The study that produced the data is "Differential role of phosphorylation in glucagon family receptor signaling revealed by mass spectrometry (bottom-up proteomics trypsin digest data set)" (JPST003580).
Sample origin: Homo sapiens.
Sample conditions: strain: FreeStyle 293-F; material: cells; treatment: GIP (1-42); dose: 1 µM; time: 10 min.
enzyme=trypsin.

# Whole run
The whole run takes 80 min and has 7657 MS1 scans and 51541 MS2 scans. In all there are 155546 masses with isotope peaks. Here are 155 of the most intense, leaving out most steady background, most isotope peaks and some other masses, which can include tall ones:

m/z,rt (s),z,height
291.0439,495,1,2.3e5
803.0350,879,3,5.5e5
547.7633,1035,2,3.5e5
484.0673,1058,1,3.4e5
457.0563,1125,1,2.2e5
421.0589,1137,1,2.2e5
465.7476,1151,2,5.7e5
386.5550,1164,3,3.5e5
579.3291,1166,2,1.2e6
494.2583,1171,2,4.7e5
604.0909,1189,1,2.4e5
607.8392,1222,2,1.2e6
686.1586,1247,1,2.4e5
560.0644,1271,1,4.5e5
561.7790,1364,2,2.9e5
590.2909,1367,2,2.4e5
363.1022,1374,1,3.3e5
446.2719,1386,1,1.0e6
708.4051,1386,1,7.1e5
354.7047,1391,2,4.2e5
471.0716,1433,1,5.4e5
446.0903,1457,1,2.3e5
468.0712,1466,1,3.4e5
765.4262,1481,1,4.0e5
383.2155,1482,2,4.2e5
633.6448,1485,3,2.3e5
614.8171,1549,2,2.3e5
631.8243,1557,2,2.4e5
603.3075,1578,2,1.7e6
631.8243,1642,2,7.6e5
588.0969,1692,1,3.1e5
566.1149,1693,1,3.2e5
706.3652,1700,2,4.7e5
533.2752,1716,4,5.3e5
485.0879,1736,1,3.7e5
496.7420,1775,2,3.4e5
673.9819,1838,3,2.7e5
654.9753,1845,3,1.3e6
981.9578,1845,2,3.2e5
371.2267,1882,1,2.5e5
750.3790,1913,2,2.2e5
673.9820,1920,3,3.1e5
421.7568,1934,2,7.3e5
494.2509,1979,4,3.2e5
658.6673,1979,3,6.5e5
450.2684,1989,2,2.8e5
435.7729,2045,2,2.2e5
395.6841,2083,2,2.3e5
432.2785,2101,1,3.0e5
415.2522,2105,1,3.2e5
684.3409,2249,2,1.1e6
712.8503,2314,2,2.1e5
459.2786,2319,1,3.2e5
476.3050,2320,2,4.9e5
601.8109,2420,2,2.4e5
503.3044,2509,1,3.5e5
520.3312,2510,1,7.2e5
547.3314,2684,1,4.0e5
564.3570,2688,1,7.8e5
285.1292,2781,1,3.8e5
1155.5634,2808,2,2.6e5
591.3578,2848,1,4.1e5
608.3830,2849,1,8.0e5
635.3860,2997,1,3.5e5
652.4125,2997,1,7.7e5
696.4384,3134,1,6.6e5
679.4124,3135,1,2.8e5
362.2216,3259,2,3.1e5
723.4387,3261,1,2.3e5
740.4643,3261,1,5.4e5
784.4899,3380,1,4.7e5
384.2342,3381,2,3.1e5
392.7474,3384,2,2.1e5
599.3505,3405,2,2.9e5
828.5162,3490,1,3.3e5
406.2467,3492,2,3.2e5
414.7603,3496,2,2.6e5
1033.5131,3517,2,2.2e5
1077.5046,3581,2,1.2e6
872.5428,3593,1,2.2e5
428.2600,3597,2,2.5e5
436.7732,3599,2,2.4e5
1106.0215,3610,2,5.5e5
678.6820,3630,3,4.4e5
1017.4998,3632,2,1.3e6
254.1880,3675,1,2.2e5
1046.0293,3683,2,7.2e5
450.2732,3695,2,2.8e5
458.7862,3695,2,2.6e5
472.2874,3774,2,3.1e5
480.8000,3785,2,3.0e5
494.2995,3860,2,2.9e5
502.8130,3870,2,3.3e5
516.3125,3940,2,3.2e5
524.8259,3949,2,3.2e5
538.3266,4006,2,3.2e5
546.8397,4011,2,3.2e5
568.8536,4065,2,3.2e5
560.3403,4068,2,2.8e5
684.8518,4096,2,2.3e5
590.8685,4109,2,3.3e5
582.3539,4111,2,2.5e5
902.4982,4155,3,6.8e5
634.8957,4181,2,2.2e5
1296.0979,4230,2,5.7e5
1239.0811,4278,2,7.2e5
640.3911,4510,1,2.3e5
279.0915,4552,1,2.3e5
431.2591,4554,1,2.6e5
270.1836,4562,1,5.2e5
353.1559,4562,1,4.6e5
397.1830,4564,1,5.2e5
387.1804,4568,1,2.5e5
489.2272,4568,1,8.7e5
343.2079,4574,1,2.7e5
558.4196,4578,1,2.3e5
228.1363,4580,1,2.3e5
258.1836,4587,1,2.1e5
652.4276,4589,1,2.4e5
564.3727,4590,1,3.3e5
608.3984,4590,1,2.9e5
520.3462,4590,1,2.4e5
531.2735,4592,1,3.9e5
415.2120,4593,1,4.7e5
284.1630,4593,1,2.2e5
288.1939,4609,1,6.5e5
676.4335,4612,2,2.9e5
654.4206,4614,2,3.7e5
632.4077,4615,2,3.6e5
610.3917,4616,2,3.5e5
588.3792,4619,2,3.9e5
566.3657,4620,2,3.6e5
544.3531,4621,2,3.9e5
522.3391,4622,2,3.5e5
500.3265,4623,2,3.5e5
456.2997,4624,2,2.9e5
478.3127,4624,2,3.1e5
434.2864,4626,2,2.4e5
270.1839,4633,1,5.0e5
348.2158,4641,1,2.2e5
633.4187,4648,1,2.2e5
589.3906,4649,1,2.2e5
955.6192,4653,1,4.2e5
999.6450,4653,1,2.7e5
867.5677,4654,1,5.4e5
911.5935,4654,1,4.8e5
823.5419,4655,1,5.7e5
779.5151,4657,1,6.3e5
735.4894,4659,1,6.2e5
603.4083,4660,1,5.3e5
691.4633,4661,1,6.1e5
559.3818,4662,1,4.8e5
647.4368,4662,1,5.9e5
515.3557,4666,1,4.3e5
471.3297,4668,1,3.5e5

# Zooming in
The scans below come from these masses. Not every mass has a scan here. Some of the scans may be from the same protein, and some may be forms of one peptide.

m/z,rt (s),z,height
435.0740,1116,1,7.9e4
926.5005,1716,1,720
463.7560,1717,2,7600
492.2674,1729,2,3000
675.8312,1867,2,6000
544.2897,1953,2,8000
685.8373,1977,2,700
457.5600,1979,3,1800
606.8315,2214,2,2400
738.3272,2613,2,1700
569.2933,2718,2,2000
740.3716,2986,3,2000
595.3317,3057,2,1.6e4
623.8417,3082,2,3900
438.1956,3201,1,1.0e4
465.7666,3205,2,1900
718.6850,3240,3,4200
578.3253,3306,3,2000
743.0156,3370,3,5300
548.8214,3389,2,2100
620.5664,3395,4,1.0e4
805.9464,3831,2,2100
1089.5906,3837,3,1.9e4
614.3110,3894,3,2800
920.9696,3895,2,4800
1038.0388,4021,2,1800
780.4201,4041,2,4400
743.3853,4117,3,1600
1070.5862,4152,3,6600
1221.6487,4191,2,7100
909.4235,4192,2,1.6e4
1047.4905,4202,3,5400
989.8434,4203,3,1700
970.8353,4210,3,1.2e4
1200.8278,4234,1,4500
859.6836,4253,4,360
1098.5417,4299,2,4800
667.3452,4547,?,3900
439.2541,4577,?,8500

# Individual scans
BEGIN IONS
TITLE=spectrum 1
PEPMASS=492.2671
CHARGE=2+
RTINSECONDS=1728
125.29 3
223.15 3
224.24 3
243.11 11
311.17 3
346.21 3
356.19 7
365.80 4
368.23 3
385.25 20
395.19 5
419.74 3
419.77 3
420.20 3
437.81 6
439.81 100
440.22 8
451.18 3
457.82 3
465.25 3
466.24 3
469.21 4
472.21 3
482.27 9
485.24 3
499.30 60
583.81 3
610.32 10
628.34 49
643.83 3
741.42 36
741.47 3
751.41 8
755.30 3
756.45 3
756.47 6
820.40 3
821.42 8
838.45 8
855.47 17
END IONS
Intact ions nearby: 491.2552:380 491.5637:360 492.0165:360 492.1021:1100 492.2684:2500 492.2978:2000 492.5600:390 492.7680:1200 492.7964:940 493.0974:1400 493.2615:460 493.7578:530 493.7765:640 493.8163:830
Annotated peaks:
  243.11 b2+
  356.19 b3+
  368.23 y3-NH3+
  385.25 y3+
  482.27 y4-NH3+
  485.24 b4+
  499.30 y4+
  610.32 y5-H2O+
  628.34 y5+
  741.42 y6+
  838.45 y7-NH3+
  855.47 y7+
Best candidate: [Carbamidomethyl]-ANLENPIR
Assignment confidence: highly likely
Source protein: Pyruvate dehydrogenase protein X component, mitochondrial (PDHX, O00330)

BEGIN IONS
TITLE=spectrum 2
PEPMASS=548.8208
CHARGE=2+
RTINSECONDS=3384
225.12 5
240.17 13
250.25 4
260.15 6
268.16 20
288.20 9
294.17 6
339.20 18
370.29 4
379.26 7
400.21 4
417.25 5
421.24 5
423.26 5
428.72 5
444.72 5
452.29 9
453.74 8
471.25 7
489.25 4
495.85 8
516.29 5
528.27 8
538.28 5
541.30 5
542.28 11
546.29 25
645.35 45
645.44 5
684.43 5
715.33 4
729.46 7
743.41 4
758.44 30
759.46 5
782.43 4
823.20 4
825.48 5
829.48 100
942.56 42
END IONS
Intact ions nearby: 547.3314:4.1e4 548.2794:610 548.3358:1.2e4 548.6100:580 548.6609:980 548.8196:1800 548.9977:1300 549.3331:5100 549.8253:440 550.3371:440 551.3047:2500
Annotated peaks:
  240.17 a2+
  268.16 b2+
  339.20 b3+
  452.29 b4+
  645.35 y6+
  758.44 y7+
  829.48 y8+
Best candidate: [Carbamidomethyl]-LPALQEAGLK
Assignment confidence: less likely
Source protein: Isoform 3 of 55 kDa erythrocyte membrane protein (MPP1, Q00013-3), if the peptide is right

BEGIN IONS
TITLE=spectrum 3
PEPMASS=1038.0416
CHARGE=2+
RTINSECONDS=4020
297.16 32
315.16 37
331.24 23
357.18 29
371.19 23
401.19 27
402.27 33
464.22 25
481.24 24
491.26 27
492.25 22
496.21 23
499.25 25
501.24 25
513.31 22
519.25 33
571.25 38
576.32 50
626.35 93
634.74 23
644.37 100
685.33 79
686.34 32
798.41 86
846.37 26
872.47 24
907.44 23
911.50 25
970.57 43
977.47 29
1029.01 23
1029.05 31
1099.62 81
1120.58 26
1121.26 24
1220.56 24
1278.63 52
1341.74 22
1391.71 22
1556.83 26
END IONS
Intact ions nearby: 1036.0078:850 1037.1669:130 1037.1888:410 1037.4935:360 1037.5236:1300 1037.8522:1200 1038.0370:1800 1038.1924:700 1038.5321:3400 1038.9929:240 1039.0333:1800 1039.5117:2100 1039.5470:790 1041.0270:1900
Annotated peaks:
  297.16 b3-H2O+
  315.16 b3+
  331.24 y3+
  357.18 internal LEN
  402.27 y4+
  491.26 a5+
  501.24 b5-H2O+
  513.31 y5-NH3+
  519.25 b5+
  644.37 y6+
  970.57 y9+
  1029.05 precursor-H2O++
  1099.62 y10+
  1341.74 y12+
  1556.83 y15+
Best candidate: [Carbamidomethyl]-GTVGFSGAELENLVNQAALK
Assignment confidence: about even
Source protein: ATP-dependent zinc metalloprotease YME1L1 (YME1L1, Q96TA2), if the peptide is right

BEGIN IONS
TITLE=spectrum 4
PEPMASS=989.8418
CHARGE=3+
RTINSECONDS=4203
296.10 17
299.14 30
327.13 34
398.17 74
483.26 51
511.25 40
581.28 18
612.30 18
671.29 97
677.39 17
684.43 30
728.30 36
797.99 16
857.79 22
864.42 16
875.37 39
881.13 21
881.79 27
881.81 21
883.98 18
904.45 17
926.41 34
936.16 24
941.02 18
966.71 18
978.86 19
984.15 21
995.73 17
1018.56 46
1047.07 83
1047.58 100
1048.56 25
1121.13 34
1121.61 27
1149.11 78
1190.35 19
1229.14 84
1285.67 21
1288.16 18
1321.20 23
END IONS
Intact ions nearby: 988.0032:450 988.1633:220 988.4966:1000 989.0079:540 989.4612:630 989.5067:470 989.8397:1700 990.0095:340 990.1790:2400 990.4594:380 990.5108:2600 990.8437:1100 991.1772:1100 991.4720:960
Annotated peaks:
  299.14 a2+
  327.13 b2+
  398.17 b3+
  511.25 b4+
  671.29 b5+
  684.43 y6+
  728.30 b6+
  875.37 b7+
  881.13 y25+++
  883.98 y16++
  984.15 precursor-NH3+++
  1018.56 y19++
  1047.07 y20++
  1149.11 y22++
  1229.14 y23++
  1285.67 y24++
  1321.20 y25++
Best candidate: YYALC[Carbamidomethyl]GFGGVLSC[Carbamidomethyl]GLTH[Carbamidomethyl]TAVVPLDLVK
Assignment confidence: less likely
Source protein: a variant or close relative of Solute carrier family 25 member 3 (SLC25A3, Q00325), if the peptide is right

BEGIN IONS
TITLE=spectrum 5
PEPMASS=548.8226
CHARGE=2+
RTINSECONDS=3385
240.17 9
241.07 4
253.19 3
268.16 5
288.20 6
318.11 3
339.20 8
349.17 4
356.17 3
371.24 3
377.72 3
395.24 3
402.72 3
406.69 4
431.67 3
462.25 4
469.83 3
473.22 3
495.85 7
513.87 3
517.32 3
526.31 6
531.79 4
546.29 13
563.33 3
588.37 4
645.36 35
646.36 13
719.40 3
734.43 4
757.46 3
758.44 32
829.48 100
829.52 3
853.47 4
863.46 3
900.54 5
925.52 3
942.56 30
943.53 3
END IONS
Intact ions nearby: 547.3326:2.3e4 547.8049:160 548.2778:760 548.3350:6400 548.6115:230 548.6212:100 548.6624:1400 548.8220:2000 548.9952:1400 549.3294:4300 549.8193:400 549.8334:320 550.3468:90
Annotated peaks: -
Best candidate: unassigned

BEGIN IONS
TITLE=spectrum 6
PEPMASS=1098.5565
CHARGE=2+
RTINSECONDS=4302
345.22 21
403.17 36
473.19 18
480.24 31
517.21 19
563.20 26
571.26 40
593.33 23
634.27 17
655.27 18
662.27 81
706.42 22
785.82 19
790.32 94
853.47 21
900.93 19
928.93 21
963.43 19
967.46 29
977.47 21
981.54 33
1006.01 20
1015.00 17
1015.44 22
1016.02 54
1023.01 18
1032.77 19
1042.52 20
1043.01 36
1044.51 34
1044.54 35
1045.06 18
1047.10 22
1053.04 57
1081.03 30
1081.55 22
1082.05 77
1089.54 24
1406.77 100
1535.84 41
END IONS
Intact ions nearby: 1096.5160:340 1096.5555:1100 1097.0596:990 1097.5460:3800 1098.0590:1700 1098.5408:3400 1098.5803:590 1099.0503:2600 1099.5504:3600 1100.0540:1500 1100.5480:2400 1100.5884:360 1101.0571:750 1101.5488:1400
Annotated peaks:
  403.17 b3+
  480.24 y4+
  517.21 internal EC[Carbamidomethyl]VQ
  563.20 b4+
  593.33 y5+
  634.27 a5+
  662.27 b5+
  706.42 y6+
  790.32 b6+
  853.47 y7+
  981.54 y8+
  1015.44 b8+
  1089.54 precursor-H2O++
  1406.77 y12+
Best candidate: C[Carbamidomethyl]IEC[Carbamidomethyl]VQPQSLQFIIDAFK
Assignment confidence: highly likely
Source protein: Pumilio homolog 1 (PUM1, Q14671) (or a close relative)

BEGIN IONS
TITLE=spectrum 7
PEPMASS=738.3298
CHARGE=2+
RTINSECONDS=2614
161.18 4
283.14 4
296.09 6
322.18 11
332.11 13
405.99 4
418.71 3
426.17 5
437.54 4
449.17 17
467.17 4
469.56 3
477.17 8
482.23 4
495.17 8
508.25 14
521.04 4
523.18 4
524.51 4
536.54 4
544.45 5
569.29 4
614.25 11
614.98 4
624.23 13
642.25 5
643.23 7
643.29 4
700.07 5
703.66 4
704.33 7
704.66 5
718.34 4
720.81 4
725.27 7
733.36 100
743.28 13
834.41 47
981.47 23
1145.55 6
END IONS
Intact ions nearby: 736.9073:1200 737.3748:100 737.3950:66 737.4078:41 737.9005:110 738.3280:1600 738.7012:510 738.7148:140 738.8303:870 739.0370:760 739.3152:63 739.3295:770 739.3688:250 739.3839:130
Annotated peaks:
  322.18 y2+
  332.11 b3+
  426.17 internal DYF
  467.17 a4+
  477.17 b4-H2O+
  482.23 y8-H2O++
  495.17 b4+
  508.25 y4+
  614.25 a5+
  624.23 b5-H2O+
  642.25 b5+
  725.27 b6-H2O+
  733.36 y6+
  743.28 b6+
  834.41 y7+
  981.47 y8+
Best candidate: ESDYFTPQGEFR
Assignment confidence: almost certain
Source protein: Dolichyl-diphosphooligosaccharide--protein glycosyltransferase subunit STT3B (STT3B, Q8TCJ2)

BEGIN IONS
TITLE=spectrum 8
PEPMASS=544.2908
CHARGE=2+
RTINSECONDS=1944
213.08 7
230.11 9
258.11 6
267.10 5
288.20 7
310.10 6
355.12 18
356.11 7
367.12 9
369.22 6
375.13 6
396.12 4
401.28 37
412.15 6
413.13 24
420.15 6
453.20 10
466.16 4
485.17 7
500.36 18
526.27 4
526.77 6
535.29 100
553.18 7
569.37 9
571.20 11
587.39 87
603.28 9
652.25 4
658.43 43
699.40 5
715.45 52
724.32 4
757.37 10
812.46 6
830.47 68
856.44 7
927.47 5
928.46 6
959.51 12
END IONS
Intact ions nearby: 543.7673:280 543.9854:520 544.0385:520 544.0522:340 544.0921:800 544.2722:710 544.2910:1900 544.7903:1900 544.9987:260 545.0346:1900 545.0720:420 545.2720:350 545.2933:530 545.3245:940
Annotated peaks: -
Best candidate: no reliable match

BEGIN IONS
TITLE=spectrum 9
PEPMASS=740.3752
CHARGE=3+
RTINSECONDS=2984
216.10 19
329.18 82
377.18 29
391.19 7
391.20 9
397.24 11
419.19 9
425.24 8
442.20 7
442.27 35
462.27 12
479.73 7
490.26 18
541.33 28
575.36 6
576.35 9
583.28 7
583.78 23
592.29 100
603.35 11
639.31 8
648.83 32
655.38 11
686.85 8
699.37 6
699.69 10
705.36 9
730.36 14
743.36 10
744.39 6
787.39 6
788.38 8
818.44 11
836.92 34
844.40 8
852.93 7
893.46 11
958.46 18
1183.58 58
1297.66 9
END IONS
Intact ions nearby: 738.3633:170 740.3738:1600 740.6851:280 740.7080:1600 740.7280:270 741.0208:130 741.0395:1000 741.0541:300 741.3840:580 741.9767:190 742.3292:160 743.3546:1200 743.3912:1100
Annotated peaks:
  216.10 b2+
  329.18 b3+
  377.18 internal VNY
  391.20 internal NYL
  425.24 b4-NH3+
  442.27 b4+
  490.26 internal IVNY
  541.33 b5+
  655.38 b6+
  743.36 y6-H2O+
  818.44 b7+
Best candidate: TNLIVNYLPQNM[Carbamidomethyl]TQDELR
Assignment confidence: less likely
Source protein: ELAV-like protein 1 (ELAVL1, Q15717), if the peptide is right

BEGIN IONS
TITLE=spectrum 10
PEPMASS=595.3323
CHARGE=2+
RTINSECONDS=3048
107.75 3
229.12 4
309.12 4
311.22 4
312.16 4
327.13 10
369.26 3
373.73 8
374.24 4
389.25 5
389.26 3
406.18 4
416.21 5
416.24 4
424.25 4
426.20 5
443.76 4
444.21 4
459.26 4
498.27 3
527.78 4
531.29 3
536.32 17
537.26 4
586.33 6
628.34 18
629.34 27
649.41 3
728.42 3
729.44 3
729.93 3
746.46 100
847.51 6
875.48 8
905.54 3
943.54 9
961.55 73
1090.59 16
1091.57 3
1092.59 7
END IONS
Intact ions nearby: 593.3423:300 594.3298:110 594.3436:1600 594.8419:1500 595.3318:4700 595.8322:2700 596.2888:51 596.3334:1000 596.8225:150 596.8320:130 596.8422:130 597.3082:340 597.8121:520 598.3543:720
Annotated peaks:
  229.12 b2+
  373.73 y6++
  389.25 y3+
  416.21 a5+
  424.25 y7++
  426.20 b5-H2O+
  443.76 y8-H2O++
  444.21 b5+
  536.32 y4+
  586.33 precursor-H2O++
  649.41 y5+
  729.44 y6-NH3+
  746.46 y6+
  847.51 y7+
  943.54 y9-H2O+
  961.55 y9+
  1090.59 y10+
Best candidate: VEGGTPLFTLR
Assignment confidence: almost certain
Source protein: Dihydrolipoyllysine-residue succinyltransferase component of 2-oxoglutarate dehydrogenase complex, mitochondrial (DLST, P36957)

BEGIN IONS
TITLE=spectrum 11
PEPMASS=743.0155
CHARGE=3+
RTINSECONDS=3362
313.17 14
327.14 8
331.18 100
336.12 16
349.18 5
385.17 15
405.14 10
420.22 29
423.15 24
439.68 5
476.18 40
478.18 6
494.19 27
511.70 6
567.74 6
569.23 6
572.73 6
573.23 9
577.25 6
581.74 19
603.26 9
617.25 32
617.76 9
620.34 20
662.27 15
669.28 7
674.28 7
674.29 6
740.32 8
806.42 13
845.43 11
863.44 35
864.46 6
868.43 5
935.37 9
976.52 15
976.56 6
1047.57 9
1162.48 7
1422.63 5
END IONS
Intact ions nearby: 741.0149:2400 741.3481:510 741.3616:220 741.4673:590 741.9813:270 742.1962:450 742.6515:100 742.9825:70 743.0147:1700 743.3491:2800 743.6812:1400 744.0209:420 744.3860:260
Annotated peaks: -
Best candidate: none found

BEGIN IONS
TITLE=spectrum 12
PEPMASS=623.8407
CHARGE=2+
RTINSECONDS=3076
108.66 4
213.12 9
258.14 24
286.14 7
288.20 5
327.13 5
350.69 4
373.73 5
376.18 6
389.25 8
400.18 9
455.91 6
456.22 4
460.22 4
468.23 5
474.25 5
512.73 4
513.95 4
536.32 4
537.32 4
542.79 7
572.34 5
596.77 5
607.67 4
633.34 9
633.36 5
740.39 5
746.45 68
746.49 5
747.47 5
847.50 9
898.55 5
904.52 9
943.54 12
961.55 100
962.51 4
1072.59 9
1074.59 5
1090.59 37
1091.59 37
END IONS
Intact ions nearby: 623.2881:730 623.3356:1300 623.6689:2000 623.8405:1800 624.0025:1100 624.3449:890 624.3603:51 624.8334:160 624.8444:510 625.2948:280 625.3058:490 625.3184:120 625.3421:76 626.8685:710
Compared with scan 10, this peptide measures about 57.02 Da heavier. Recurring here: scan 10's y3+, y4+, y6+, y6++, y7+, y9+ and y10+. Moved by the same mass: scan 10's b2+ to 286.14.
Annotated peaks:
  258.14 a2+
  286.14 b2+
  288.20 y2+
  373.73 y6++
  389.25 y3+
  400.18 b4+
  536.32 y4+
  572.34 internal PLFTL
  746.45 y6+
  847.50 y7+
  904.52 y8+
  943.54 y9-H2O+
  961.55 y9+
  1072.59 y10-H2O+
  1090.59 y10+
  1091.59 y10+ 13C
Best candidate: [Carbamidomethyl]-VEGGTPLFTLR
Assignment confidence: more likely than not
Source protein: Dihydrolipoyllysine-residue succinyltransferase component of 2-oxoglutarate dehydrogenase complex, mitochondrial (DLST, P36957), if the peptide is right

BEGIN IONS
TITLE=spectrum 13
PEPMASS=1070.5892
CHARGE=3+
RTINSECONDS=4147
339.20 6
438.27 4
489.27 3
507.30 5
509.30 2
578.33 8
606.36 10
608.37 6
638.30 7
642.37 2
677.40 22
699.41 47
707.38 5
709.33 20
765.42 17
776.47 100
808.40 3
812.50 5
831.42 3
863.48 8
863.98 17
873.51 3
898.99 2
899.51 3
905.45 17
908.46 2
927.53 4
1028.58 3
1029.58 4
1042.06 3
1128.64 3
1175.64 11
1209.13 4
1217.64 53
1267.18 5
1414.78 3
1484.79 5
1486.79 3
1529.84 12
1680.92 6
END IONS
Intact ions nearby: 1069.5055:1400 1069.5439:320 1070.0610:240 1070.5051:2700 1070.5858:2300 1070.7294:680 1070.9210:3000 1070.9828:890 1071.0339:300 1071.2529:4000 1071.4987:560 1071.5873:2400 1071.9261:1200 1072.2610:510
Annotated peaks:
  339.20 b4+
  438.27 internal PAAVV
  489.27 y4+
  507.30 b6+
  578.33 b7+
  677.40 b8+
  699.41 y6+
  765.42 y14++
  776.47 b9+
  812.50 y7+
  863.48 y16++
  863.98 y16++ 13C
  873.51 b10+
  898.99 y17++
  927.53 y8+
  1028.58 y9+
  1029.58 y9+ 13C
  1128.64 b13+
  1175.64 y10+
  1209.13 y24-NH3++
  1217.64 y24++
  1267.18 y25++
  1414.78 y13-H2O+
  1484.79 b17+
  1529.84 y14+
  1680.92 b19+
Best candidate: VAPAPAAVVPPTGPGMAPVPTGVFTDIPISNIR
Assignment confidence: almost certain
Source protein: Dihydrolipoyllysine-residue acetyltransferase component of pyruvate dehydrogenase complex, mitochondrial (DLAT, P10515)

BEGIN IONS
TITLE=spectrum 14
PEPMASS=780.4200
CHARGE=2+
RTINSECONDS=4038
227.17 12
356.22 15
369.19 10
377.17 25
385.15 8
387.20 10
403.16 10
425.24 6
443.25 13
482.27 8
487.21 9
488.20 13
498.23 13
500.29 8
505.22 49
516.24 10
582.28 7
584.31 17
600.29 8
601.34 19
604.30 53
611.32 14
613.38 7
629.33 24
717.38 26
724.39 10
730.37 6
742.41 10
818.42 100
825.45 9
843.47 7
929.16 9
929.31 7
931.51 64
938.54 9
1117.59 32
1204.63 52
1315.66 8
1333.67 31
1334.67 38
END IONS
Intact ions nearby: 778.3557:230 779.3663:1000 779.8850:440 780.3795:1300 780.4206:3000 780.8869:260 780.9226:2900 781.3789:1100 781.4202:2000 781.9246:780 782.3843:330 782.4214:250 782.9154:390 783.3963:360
Annotated peaks:
  227.17 b2+
  356.22 b3+
  369.19 internal SWL-H2O
  377.17 y3+
  387.20 internal SWL
  403.16 internal ESW
  425.24 b4-H2O+
  443.25 b4+
  487.21 y4-H2O+
  488.20 y4-NH3+
  505.22 y4+
  601.34 a5+
  604.30 y5+
  611.32 b5-H2O+
  629.33 b5+
  717.38 y6+
  724.39 b6-H2O+
  742.41 b6+
  818.42 y7+
  825.45 b7-H2O+
  843.47 b7+
  931.51 y8+
  938.54 b8-H2O+
  1117.59 y9+
  1204.63 y10+
  1315.66 y11-H2O+
  1333.67 y11+
  1334.67 y11+ 13C
Best candidate: LLESWLTLVQDDK
Assignment confidence: almost certain
Source protein: Exportin-4 (XPO4, Q9C0E2)

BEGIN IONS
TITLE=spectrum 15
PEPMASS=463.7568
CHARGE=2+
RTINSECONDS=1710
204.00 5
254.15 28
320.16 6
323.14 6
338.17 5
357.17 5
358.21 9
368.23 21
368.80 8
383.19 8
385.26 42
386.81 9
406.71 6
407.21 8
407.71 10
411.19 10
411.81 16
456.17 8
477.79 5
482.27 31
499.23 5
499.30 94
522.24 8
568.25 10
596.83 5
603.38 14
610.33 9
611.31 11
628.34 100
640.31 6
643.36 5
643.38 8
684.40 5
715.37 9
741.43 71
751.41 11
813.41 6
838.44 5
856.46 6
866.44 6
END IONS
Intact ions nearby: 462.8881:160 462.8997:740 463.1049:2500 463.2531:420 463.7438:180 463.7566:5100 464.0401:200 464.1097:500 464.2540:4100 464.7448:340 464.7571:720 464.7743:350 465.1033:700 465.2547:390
Against scan 1, the neutral mass is about 57.02 Da lighter. Recurring here: that scan's y3+, y4+, y5+ and y6+.
Annotated peaks:
  368.23 y3-NH3+
  385.26 y3+
  411.19 b4-NH3+
  482.27 y4-NH3+
  499.30 y4+
  610.33 y5-H2O+
  611.31 y5-NH3+
  628.34 y5+
  741.43 y6+
  838.44 y7-NH3+
Best candidate: ANLENPIR
Assignment confidence: almost certain
Source protein: Pyruvate dehydrogenase protein X component, mitochondrial (PDHX, O00330)

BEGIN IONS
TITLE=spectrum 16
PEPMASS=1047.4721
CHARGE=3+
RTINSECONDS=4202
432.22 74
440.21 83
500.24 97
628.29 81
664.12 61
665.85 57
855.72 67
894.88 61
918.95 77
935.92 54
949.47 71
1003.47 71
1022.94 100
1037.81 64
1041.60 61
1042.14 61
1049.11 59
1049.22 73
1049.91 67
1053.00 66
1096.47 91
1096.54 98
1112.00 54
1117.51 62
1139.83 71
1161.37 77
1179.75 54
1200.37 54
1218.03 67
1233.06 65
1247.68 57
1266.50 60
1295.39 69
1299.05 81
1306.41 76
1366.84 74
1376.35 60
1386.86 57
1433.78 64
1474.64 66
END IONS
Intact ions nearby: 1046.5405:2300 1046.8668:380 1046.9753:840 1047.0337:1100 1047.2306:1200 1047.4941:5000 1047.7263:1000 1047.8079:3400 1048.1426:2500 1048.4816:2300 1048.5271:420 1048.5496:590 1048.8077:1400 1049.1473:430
Annotated peaks:
  432.22 y3+
  894.88 b15++
  949.47 y7+
  1022.94 b18++
  1096.47 b19++
  1096.54 y8+
  1474.64 b25-H2O++
Best candidate: [Carbamidomethyl]-FTLDC[Carbamidomethyl]THPVEDGIMDAANFEQFLQER
Assignment confidence: less likely
Source protein: Large ribosomal subunit protein eL22 (RPL22, P35268), if the peptide is right

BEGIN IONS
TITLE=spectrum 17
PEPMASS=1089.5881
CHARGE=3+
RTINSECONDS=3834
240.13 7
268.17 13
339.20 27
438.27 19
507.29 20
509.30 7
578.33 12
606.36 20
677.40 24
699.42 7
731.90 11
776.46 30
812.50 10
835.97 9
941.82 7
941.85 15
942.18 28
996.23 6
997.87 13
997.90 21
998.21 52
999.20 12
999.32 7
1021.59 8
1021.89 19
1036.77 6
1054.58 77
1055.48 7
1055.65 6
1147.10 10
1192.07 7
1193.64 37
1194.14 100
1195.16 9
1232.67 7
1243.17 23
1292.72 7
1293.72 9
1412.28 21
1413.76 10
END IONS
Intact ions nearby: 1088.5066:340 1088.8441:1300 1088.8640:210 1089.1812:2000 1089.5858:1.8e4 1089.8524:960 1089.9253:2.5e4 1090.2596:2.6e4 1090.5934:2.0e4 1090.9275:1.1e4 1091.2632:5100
Annotated peaks:
  240.13 internal APA
  268.17 b3+
  339.20 b4+
  438.27 internal PAAVV
  507.29 b6+
  578.33 b7+
  677.40 b8+
  699.42 y6+
  776.46 b9+
  812.50 y7+
  1232.67 y10+
  1413.76 b16+
Best candidate: VAPAPAAVVPPTGPGMAPVPTGVFTD[Carbamidomethyl]IPISNIR
Assignment confidence: less likely
Source protein: Dihydrolipoyllysine-residue acetyltransferase component of pyruvate dehydrogenase complex, mitochondrial (DLAT, P10515), if the peptide is right

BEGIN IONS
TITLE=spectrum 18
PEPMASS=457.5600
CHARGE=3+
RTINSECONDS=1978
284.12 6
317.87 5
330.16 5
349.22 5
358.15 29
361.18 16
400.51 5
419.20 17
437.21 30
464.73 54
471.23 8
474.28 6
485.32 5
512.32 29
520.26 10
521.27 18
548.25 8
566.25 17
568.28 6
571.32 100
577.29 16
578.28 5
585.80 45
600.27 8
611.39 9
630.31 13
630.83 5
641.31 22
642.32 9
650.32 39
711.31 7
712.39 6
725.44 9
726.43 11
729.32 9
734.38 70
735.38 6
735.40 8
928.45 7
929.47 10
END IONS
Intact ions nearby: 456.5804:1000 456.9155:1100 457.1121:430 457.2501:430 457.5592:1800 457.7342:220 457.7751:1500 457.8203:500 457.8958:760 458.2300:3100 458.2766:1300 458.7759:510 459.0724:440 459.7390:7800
Annotated peaks:
  330.16 internal H[Carbamidomethyl]Y-CO
  358.15 internal H[Carbamidomethyl]Y
  361.18 y3+
  419.20 internal ELH[Carbamidomethyl]-H2O
  437.21 internal ELH[Carbamidomethyl]
  464.73 y7++
  471.23 internal LH[Carbamidomethyl]Y
  474.28 y4+
  521.27 y8++
  566.25 internal EELH[Carbamidomethyl]
  568.28 internal LH[Carbamidomethyl]YP
  571.32 y5+
  577.29 y9-NH3++
  585.80 y9++
  600.27 internal ELH[Carbamidomethyl]Y
  641.31 y10-H2O++
  650.32 y10++
  734.38 y6+
  928.45 y7+
Best candidate: AEELH[Carbamidomethyl]YPLGER
Assignment confidence: highly likely
Source protein: Reticulocalbin-2 (RCN2, Q14257)

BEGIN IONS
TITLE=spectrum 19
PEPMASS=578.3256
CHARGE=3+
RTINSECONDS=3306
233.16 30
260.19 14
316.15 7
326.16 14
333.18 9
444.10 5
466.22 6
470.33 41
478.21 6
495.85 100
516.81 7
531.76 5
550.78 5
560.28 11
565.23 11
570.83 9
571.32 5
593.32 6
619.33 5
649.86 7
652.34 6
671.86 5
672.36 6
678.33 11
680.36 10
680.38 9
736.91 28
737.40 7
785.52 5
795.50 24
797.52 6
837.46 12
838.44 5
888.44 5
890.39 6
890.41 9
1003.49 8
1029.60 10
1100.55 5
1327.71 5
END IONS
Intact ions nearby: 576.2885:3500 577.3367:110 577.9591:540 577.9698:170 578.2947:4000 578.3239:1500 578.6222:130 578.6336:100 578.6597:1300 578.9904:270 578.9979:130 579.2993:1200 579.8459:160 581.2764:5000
Annotated peaks:
  233.16 a2+
  260.19 y2+
  316.15 internal ISD
  470.33 y4+
  478.21 internal DQPH
  560.28 internal PHPID
  570.83 y10-NH3++
  671.86 y12-NH3++
  672.36 y12-NH3++ 13C
  680.36 y12++
  736.91 y13++
  737.40 b13++
  795.50 y7+
  1029.60 y9+
Best candidate: FLISDQPHPIDPLLK
Assignment confidence: highly likely
Source protein: Cullin-associated NEDD8-dissociated protein 2 (CAND2, O75155)

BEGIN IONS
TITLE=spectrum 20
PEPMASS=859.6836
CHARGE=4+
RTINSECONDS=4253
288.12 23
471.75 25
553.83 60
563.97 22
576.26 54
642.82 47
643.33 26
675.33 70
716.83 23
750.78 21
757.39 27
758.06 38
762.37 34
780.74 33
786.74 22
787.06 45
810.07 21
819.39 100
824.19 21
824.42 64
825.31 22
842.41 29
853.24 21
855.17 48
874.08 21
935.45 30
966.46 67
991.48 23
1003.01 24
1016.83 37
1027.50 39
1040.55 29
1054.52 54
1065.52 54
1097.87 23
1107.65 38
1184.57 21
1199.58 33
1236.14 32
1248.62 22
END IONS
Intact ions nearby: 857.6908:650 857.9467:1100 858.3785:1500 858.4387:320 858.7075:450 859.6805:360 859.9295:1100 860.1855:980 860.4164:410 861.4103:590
Annotated peaks:
  576.26 y5+
  642.82 b12++
  675.33 y6+
  716.83 y13++
  757.39 b20+++
  762.37 y7+
  819.39 y8+
  824.42 b8-H2O+
  842.41 b8+
  855.17 precursor-H2O++++
  966.46 y9+
  991.48 y17++
  1040.55 b10+
  1054.52 b29+++
  1065.52 y29+++
Best candidate: [Carbamidomethyl]-AIFTGHSAVVEDVAWHLLHESLFGSVADDQK
Assignment confidence: less likely
Lower-ranked matches: AIFTGH[Carbamidomethyl]SAVVEDVAWHLLHESLFGSVADDQK (less likely)
The doubt is over which residue is modified.
Source protein: Histone-binding protein RBBP7 (RBBP7, Q16576), if the peptide is right

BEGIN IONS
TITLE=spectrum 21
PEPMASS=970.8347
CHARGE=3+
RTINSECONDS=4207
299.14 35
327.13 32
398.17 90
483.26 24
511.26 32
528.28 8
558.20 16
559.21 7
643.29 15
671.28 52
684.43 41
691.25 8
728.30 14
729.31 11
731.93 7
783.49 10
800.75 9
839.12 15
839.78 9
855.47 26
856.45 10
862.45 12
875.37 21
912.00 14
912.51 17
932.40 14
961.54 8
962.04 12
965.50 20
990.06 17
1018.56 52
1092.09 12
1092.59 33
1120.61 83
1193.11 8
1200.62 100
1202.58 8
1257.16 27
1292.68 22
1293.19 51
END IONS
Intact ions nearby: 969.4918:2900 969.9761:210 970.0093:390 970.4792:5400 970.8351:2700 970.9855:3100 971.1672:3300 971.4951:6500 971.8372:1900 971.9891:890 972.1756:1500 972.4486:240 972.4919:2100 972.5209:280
Annotated peaks:
  299.14 a2+
  327.13 b2+
  398.17 b3+
  483.26 a4+
  511.26 b4+
  643.29 a5+
  671.28 b5+
  684.43 y6+
  728.30 b6+
  731.93 y14++
  783.49 y7+
  855.47 y16++
  875.37 b7+
  912.00 y17++
  912.51 y17++ 13C
  932.40 b8+
  961.54 y18++
  962.04 y18++ 13C
  990.06 y19++
  1018.56 y20++
  1092.09 y21++
  1120.61 y22++
  1200.62 y23++
  1257.16 y24++
  1292.68 y25++
  1293.19 y25++ 13C
Best candidate: YYALC[Carbamidomethyl]GFGGVLSC[Carbamidomethyl]GLTHTAVVPLDLVK
Assignment confidence: almost certain
Source protein: a variant or close relative of Solute carrier family 25 member 3 (SLC25A3, Q00325)

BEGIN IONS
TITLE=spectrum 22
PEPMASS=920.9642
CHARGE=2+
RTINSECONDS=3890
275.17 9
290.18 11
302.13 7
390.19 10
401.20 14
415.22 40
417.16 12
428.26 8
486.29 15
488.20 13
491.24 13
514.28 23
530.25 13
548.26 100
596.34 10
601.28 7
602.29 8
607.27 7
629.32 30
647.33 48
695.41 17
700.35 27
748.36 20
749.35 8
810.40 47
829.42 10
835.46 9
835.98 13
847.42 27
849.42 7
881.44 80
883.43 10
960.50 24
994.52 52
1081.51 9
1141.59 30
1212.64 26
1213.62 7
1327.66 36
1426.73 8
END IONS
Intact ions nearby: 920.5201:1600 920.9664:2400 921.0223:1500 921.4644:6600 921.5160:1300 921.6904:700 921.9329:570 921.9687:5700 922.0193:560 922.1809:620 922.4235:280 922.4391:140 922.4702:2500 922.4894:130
Annotated peaks:
  275.17 y2+
  390.19 y3+
  415.22 b4+
  417.16 internal SDVD
  486.29 a5+
  491.24 y4+
  514.28 b5+
  530.25 y5-H2O+
  548.26 y5+
  629.32 b6+
  647.33 y6+
  700.35 b7+
  810.40 y7+
  829.42 b8-H2O+
  847.42 b8+
  881.44 y8+
  960.50 b9+
  994.52 y9+
  1141.59 y10+
  1212.64 y11+
  1327.66 y12+
  1426.73 y13+
Best candidate: VLSDVDAFIAYVGTDQK
Assignment confidence: almost certain
Source protein: Exportin-5 (XPO5, Q9HAV4)

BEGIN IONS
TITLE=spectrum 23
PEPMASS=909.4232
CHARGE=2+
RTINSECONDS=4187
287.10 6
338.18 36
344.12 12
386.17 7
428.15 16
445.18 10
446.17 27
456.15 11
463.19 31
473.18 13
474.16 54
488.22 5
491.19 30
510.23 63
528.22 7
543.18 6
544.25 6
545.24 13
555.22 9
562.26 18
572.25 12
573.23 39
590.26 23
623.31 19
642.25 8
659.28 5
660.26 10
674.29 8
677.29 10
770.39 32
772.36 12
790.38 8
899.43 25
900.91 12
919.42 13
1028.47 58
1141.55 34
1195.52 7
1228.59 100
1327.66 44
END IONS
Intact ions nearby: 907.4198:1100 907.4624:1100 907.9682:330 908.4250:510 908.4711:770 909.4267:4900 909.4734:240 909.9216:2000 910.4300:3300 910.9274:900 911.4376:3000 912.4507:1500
Annotated peaks:
  287.10 b3+
  338.18 y2+
  344.12 b4+
  463.19 a5+
  473.18 b5-H2O+
  474.16 b5-NH3+
  491.19 b5+
  510.23 y4+
  562.26 a6+
  572.25 b6-H2O+
  573.23 b6-NH3+
  590.26 b6+
  623.31 y5+
  659.28 b7-H2O+
  660.26 b7-NH3+
  677.29 b7+
  770.39 y6+
  772.36 b8-H2O+
  790.38 b8+
  899.43 y7+
  900.91 precursor-NH3++
  919.42 b9+
  1028.47 y8+
  1141.55 y9+
  1195.52 b11+
  1228.59 y10+
  1327.66 y11+
Best candidate: NGDGFVSLEEFLGDYR
Assignment confidence: almost certain
Source protein: Reticulocalbin-2 (RCN2, Q14257)

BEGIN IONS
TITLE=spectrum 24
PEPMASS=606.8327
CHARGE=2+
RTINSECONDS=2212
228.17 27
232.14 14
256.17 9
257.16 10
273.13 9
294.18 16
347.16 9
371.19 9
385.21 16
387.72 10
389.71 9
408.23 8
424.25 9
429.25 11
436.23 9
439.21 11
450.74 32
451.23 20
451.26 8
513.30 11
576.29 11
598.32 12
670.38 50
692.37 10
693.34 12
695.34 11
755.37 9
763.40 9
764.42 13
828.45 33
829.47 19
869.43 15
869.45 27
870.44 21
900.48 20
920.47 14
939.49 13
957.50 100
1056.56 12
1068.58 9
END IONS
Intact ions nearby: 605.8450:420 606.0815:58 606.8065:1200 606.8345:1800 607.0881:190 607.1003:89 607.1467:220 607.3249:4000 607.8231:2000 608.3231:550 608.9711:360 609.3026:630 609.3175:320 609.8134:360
Annotated peaks:
  228.17 a2+
  232.14 y2+
  256.17 b2+
  347.16 y3+
  385.21 b3+
  598.32 precursor-NH3++
  670.38 y6+
  828.45 y8+
  939.49 y9-H2O+
  957.50 y9+
  1056.56 y10+
Best candidate: [Carbamidomethyl]-VVEGTPLIDGR
Assignment confidence: highly likely
Source protein: Delta(14)-sterol reductase LBR (LBR, Q14739)

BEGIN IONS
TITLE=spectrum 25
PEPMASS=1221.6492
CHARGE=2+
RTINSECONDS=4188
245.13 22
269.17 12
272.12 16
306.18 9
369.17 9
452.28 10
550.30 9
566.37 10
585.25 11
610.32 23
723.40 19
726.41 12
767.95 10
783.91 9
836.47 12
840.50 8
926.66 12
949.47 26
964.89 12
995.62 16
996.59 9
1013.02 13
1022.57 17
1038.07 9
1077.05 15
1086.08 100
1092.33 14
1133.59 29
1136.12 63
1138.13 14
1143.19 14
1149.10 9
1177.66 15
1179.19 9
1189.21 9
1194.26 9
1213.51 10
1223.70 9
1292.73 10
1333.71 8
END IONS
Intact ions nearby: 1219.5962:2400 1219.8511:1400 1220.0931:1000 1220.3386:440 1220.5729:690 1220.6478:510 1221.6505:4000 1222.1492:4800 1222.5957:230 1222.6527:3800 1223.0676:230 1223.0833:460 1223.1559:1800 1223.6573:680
Annotated peaks:
  272.12 b2+
  369.17 b3+
  610.32 b6+
  723.40 b7+
  836.47 b8+
  1086.08 y20++
  1133.59 y10+
  1333.71 y12+
Best candidate: [Carbamidomethyl]-DVPIGAIIC[Carbamidomethyl]ITVGKPEDIEAFK
Assignment confidence: less likely
Source protein: Dihydrolipoyllysine-residue acetyltransferase component of pyruvate dehydrogenase complex, mitochondrial (DLAT, P10515), if the peptide is right

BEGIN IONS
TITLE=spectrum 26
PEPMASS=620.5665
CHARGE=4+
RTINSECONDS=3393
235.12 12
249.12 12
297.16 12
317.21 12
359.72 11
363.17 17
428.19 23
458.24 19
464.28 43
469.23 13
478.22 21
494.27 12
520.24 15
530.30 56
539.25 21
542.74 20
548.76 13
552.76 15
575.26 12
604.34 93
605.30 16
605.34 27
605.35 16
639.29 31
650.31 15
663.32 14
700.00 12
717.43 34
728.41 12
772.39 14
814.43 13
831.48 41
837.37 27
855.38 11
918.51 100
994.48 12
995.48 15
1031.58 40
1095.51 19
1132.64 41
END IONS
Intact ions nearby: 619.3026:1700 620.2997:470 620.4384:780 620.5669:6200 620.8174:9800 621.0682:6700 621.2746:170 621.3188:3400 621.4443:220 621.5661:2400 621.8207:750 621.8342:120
Annotated peaks: -
Best candidate: no reliable match

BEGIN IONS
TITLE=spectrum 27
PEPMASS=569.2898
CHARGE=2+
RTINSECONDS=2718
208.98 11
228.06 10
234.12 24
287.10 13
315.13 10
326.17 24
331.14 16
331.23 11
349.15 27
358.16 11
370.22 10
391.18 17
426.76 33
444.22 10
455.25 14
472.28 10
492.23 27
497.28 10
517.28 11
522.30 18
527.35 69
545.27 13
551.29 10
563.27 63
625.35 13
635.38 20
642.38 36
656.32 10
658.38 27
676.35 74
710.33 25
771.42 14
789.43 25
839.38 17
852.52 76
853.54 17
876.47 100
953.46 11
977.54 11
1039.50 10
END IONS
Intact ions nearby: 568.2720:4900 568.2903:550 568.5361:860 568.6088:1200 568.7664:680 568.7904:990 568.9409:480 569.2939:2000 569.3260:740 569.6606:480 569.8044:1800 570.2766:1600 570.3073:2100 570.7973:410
Annotated peaks:
  234.12 a2+
  331.14 b3-H2O+
  349.15 b3+
  391.18 y3+
  444.22 b4-H2O+
  492.23 y4+
  563.27 y5+
  676.35 y6+
  771.42 y7-H2O+
  789.43 y7+
  876.47 y8+
Best candidate: [Carbamidomethyl]-GFSLLATEDK
Assignment confidence: more likely than not
Source protein: Poly [ADP-ribose] polymerase 1 (PARP1, P09874), if the peptide is right

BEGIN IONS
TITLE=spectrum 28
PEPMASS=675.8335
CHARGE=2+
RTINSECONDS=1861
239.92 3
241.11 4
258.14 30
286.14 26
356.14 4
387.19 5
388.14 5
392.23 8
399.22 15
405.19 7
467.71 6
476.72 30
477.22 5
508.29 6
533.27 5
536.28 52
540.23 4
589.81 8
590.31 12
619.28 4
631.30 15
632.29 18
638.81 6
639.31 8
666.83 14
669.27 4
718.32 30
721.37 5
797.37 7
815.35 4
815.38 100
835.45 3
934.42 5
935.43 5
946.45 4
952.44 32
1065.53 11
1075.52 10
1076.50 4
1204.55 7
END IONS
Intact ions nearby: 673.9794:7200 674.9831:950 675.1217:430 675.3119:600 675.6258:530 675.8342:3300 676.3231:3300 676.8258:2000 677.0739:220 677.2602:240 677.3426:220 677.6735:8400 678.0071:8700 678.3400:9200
Annotated peaks:
  258.14 a2+
  286.14 b2+
  356.14 internal PEE
  387.19 y3-H2O+
  399.22 b3+
  405.19 y3+
  467.71 y8-H2O++
  476.72 y8++
  508.29 a4+
  533.27 y9++
  536.28 b4+
  540.23 internal PSPEE
  589.81 y10++
  631.30 y5+
  666.83 precursor-H2O++
  718.32 y6+
  797.37 y7-H2O+
  815.38 y7+
  934.42 y8-H2O+
  935.43 y8-NH3+
  946.45 b8+
  952.44 y8+
  1065.53 y9+
  1075.52 b9+
  1204.55 b10+
Best candidate: [Carbamidomethyl]-DLLHPSPEEEK
Assignment confidence: highly likely
Source protein: Small ribosomal subunit protein eS27 (RPS27, P42677)

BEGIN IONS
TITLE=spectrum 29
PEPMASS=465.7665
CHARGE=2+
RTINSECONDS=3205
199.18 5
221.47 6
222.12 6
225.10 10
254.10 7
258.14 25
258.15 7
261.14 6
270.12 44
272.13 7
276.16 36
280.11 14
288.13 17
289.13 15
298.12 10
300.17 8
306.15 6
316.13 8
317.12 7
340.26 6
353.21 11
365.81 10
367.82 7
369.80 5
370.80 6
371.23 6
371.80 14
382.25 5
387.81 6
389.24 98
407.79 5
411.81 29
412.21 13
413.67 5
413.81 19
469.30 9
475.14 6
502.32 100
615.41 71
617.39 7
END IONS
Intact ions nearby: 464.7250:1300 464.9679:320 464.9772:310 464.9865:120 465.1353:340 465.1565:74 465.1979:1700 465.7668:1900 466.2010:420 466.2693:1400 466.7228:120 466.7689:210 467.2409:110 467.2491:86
Annotated peaks:
  276.16 y2+
  288.13 a2+
  298.12 b2-H2O+
  316.13 b2+
  371.23 y3-H2O+
  389.24 y3+
  469.30 internal ILLE
  502.32 y4+
  615.41 y5+
Best candidate: EWILLEK
Assignment confidence: almost certain
Source protein: Exportin-4 (XPO4, Q9C0E2)

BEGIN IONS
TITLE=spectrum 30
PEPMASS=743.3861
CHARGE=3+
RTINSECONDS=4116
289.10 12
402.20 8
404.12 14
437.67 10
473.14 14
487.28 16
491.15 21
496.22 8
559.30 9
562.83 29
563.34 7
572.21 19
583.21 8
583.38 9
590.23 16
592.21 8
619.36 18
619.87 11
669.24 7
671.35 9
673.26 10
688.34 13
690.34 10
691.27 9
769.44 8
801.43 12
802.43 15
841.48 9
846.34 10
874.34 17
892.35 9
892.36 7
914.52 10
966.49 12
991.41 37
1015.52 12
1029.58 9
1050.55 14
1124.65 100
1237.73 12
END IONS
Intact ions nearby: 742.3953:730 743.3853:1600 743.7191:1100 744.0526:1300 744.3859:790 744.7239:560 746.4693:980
Annotated peaks:
  289.10 b2+
  402.20 internal VTSN
  404.12 b3+
  473.14 b4-H2O+
  491.15 b4+
  559.30 y4+
  562.83 y9++
  572.21 b5-H2O+
  590.23 b5+
  619.36 y10++
  673.26 b6-H2O+
  688.34 y5+
  691.27 b6+
  769.44 y13++
  801.43 y6+
  874.34 b8-H2O+
  892.35 b8+
  914.52 y7+
  991.41 b9+
  1050.55 y18++
  1124.65 y9+
  1237.73 y10+
Best candidate: [Carbamidomethyl]-AC[Carbamidomethyl]DSVTSNVLPLLLEQFHK
Assignment confidence: highly likely
Source protein: MMS19 nucleotide excision repair protein homolog (MMS19, Q96T76)

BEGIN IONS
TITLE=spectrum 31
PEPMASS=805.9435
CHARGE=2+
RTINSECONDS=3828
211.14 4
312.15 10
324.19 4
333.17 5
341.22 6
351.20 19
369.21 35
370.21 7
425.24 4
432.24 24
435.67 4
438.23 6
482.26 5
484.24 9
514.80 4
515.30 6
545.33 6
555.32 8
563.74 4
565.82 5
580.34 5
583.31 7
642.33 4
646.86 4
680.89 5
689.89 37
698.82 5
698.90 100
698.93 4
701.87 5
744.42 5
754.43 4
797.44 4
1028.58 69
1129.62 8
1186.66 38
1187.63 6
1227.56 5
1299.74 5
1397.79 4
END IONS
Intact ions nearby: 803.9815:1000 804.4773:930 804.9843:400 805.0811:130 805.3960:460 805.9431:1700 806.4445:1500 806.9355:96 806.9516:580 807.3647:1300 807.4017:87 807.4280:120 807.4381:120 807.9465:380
Annotated peaks:
  211.14 internal PL
  312.15 b3+
  333.17 y2+
  369.21 internal PLGT
  425.24 b4+
  432.24 y3+
  482.26 b5+
  514.80 y8++
  545.33 y4+
  555.32 a6+
  583.31 b6+
  689.89 y12-H2O++
  698.90 y12++
  797.44 precursor-NH3++
  1028.58 y8+
  1129.62 y9+
  1186.66 y10+
  1299.74 y11+
Best candidate: DVPLGTPLC[Carbamidomethyl]IIVE[Carbamidomethyl]K
Assignment confidence: more likely than not
Source protein: Dihydrolipoyllysine-residue acetyltransferase component of pyruvate dehydrogenase complex, mitochondrial (DLAT, P10515), if the peptide is right

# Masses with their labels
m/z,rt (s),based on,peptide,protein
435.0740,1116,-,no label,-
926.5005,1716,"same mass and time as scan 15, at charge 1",ANLENPIR,PDHX
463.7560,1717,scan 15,ANLENPIR,PDHX
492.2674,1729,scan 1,[Carbamidomethyl]-ANLENPIR,PDHX
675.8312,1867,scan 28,[Carbamidomethyl]-DLLHPSPEEEK,RPS27
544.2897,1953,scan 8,no label,-
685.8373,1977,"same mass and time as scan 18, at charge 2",AEELH[Carbamidomethyl]YPLGER,RCN2
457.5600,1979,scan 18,AEELH[Carbamidomethyl]YPLGER,RCN2
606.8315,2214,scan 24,[Carbamidomethyl]-VVEGTPLIDGR,LBR
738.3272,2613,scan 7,ESDYFTPQGEFR,STT3B
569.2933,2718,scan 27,[Carbamidomethyl]-GFSLLATEDK (uncertain),"PARP1, if the peptide is right"
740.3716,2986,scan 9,TNLIVNYLPQNM[Carbamidomethyl]TQDELR (only a guess),"ELAVL1, if the peptide is right"
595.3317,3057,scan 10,VEGGTPLFTLR,DLST
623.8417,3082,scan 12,[Carbamidomethyl]-VEGGTPLFTLR (uncertain),"DLST, if the peptide is right"
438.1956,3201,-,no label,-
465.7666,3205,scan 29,EWILLEK,XPO4
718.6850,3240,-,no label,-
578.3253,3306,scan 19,FLISDQPHPIDPLLK,CAND2
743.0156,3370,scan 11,no label,-
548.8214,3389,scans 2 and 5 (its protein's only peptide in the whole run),[Carbamidomethyl]-LPALQEAGLK (only a guess),"MPP1, if the peptide is right (rests on one peptide)"
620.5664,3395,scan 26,no label,-
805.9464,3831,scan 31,DVPLGTPLC[Carbamidomethyl]IIVE[Carbamidomethyl]K (uncertain),"DLAT, if the peptide is right"
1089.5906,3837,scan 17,VAPAPAAVVPPTGPGMAPVPTGVFTD[Carbamidomethyl]IPISNIR (only a guess),"DLAT, if the peptide is right"
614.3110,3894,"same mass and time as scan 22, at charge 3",VLSDVDAFIAYVGTDQK,XPO5
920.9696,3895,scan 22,VLSDVDAFIAYVGTDQK,XPO5
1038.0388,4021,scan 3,[Carbamidomethyl]-GTVGFSGAELENLVNQAALK (only a guess),"YME1L1, if the peptide is right"
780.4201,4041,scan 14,LLESWLTLVQDDK,XPO4
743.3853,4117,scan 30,[Carbamidomethyl]-AC[Carbamidomethyl]DSVTSNVLPLLLEQFHK,MMS19
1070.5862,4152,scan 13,VAPAPAAVVPPTGPGMAPVPTGVFTDIPISNIR,DLAT
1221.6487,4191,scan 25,[Carbamidomethyl]-DVPIGAIIC[Carbamidomethyl]ITVGKPEDIEAFK (only a guess),"DLAT, if the peptide is right"
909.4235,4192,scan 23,NGDGFVSLEEFLGDYR,RCN2
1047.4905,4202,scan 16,[Carbamidomethyl]-FTLDC[Carbamidomethyl]THPVEDGIMDAANFEQFLQER (only a guess),"RPL22, if the peptide is right"
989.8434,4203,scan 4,YYALC[Carbamidomethyl]GFGGVLSC[Carbamidomethyl]GLTH[Carbamidomethyl]TAVVPLDLVK (only a guess),"a variant or close relative of SLC25A3, if the peptide is right"
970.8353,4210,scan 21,YYALC[Carbamidomethyl]GFGGVLSC[Carbamidomethyl]GLTHTAVVPLDLVK,a variant or close relative of SLC25A3
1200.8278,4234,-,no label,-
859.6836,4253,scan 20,[Carbamidomethyl]-AIFTGHSAVVEDVAWHLLHESLFGSVADDQK (only a guess),"RBBP7, if the peptide is right"
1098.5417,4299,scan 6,C[Carbamidomethyl]IEC[Carbamidomethyl]VQPQSLQFIIDAFK,PUM1 (or a close relative)
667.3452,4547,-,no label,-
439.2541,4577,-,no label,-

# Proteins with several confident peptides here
- Scans 14 and 29: 2 peptides of Exportin-4 (XPO4, Q9C0E2). These scans cover residues 81-87 and 406-418 of its 1151 residues.
- Scans 18 and 23: 2 peptides of Reticulocalbin-2 (RCN2, Q14257). These scans cover residues 25-35 and 201-216 of its 317 residues.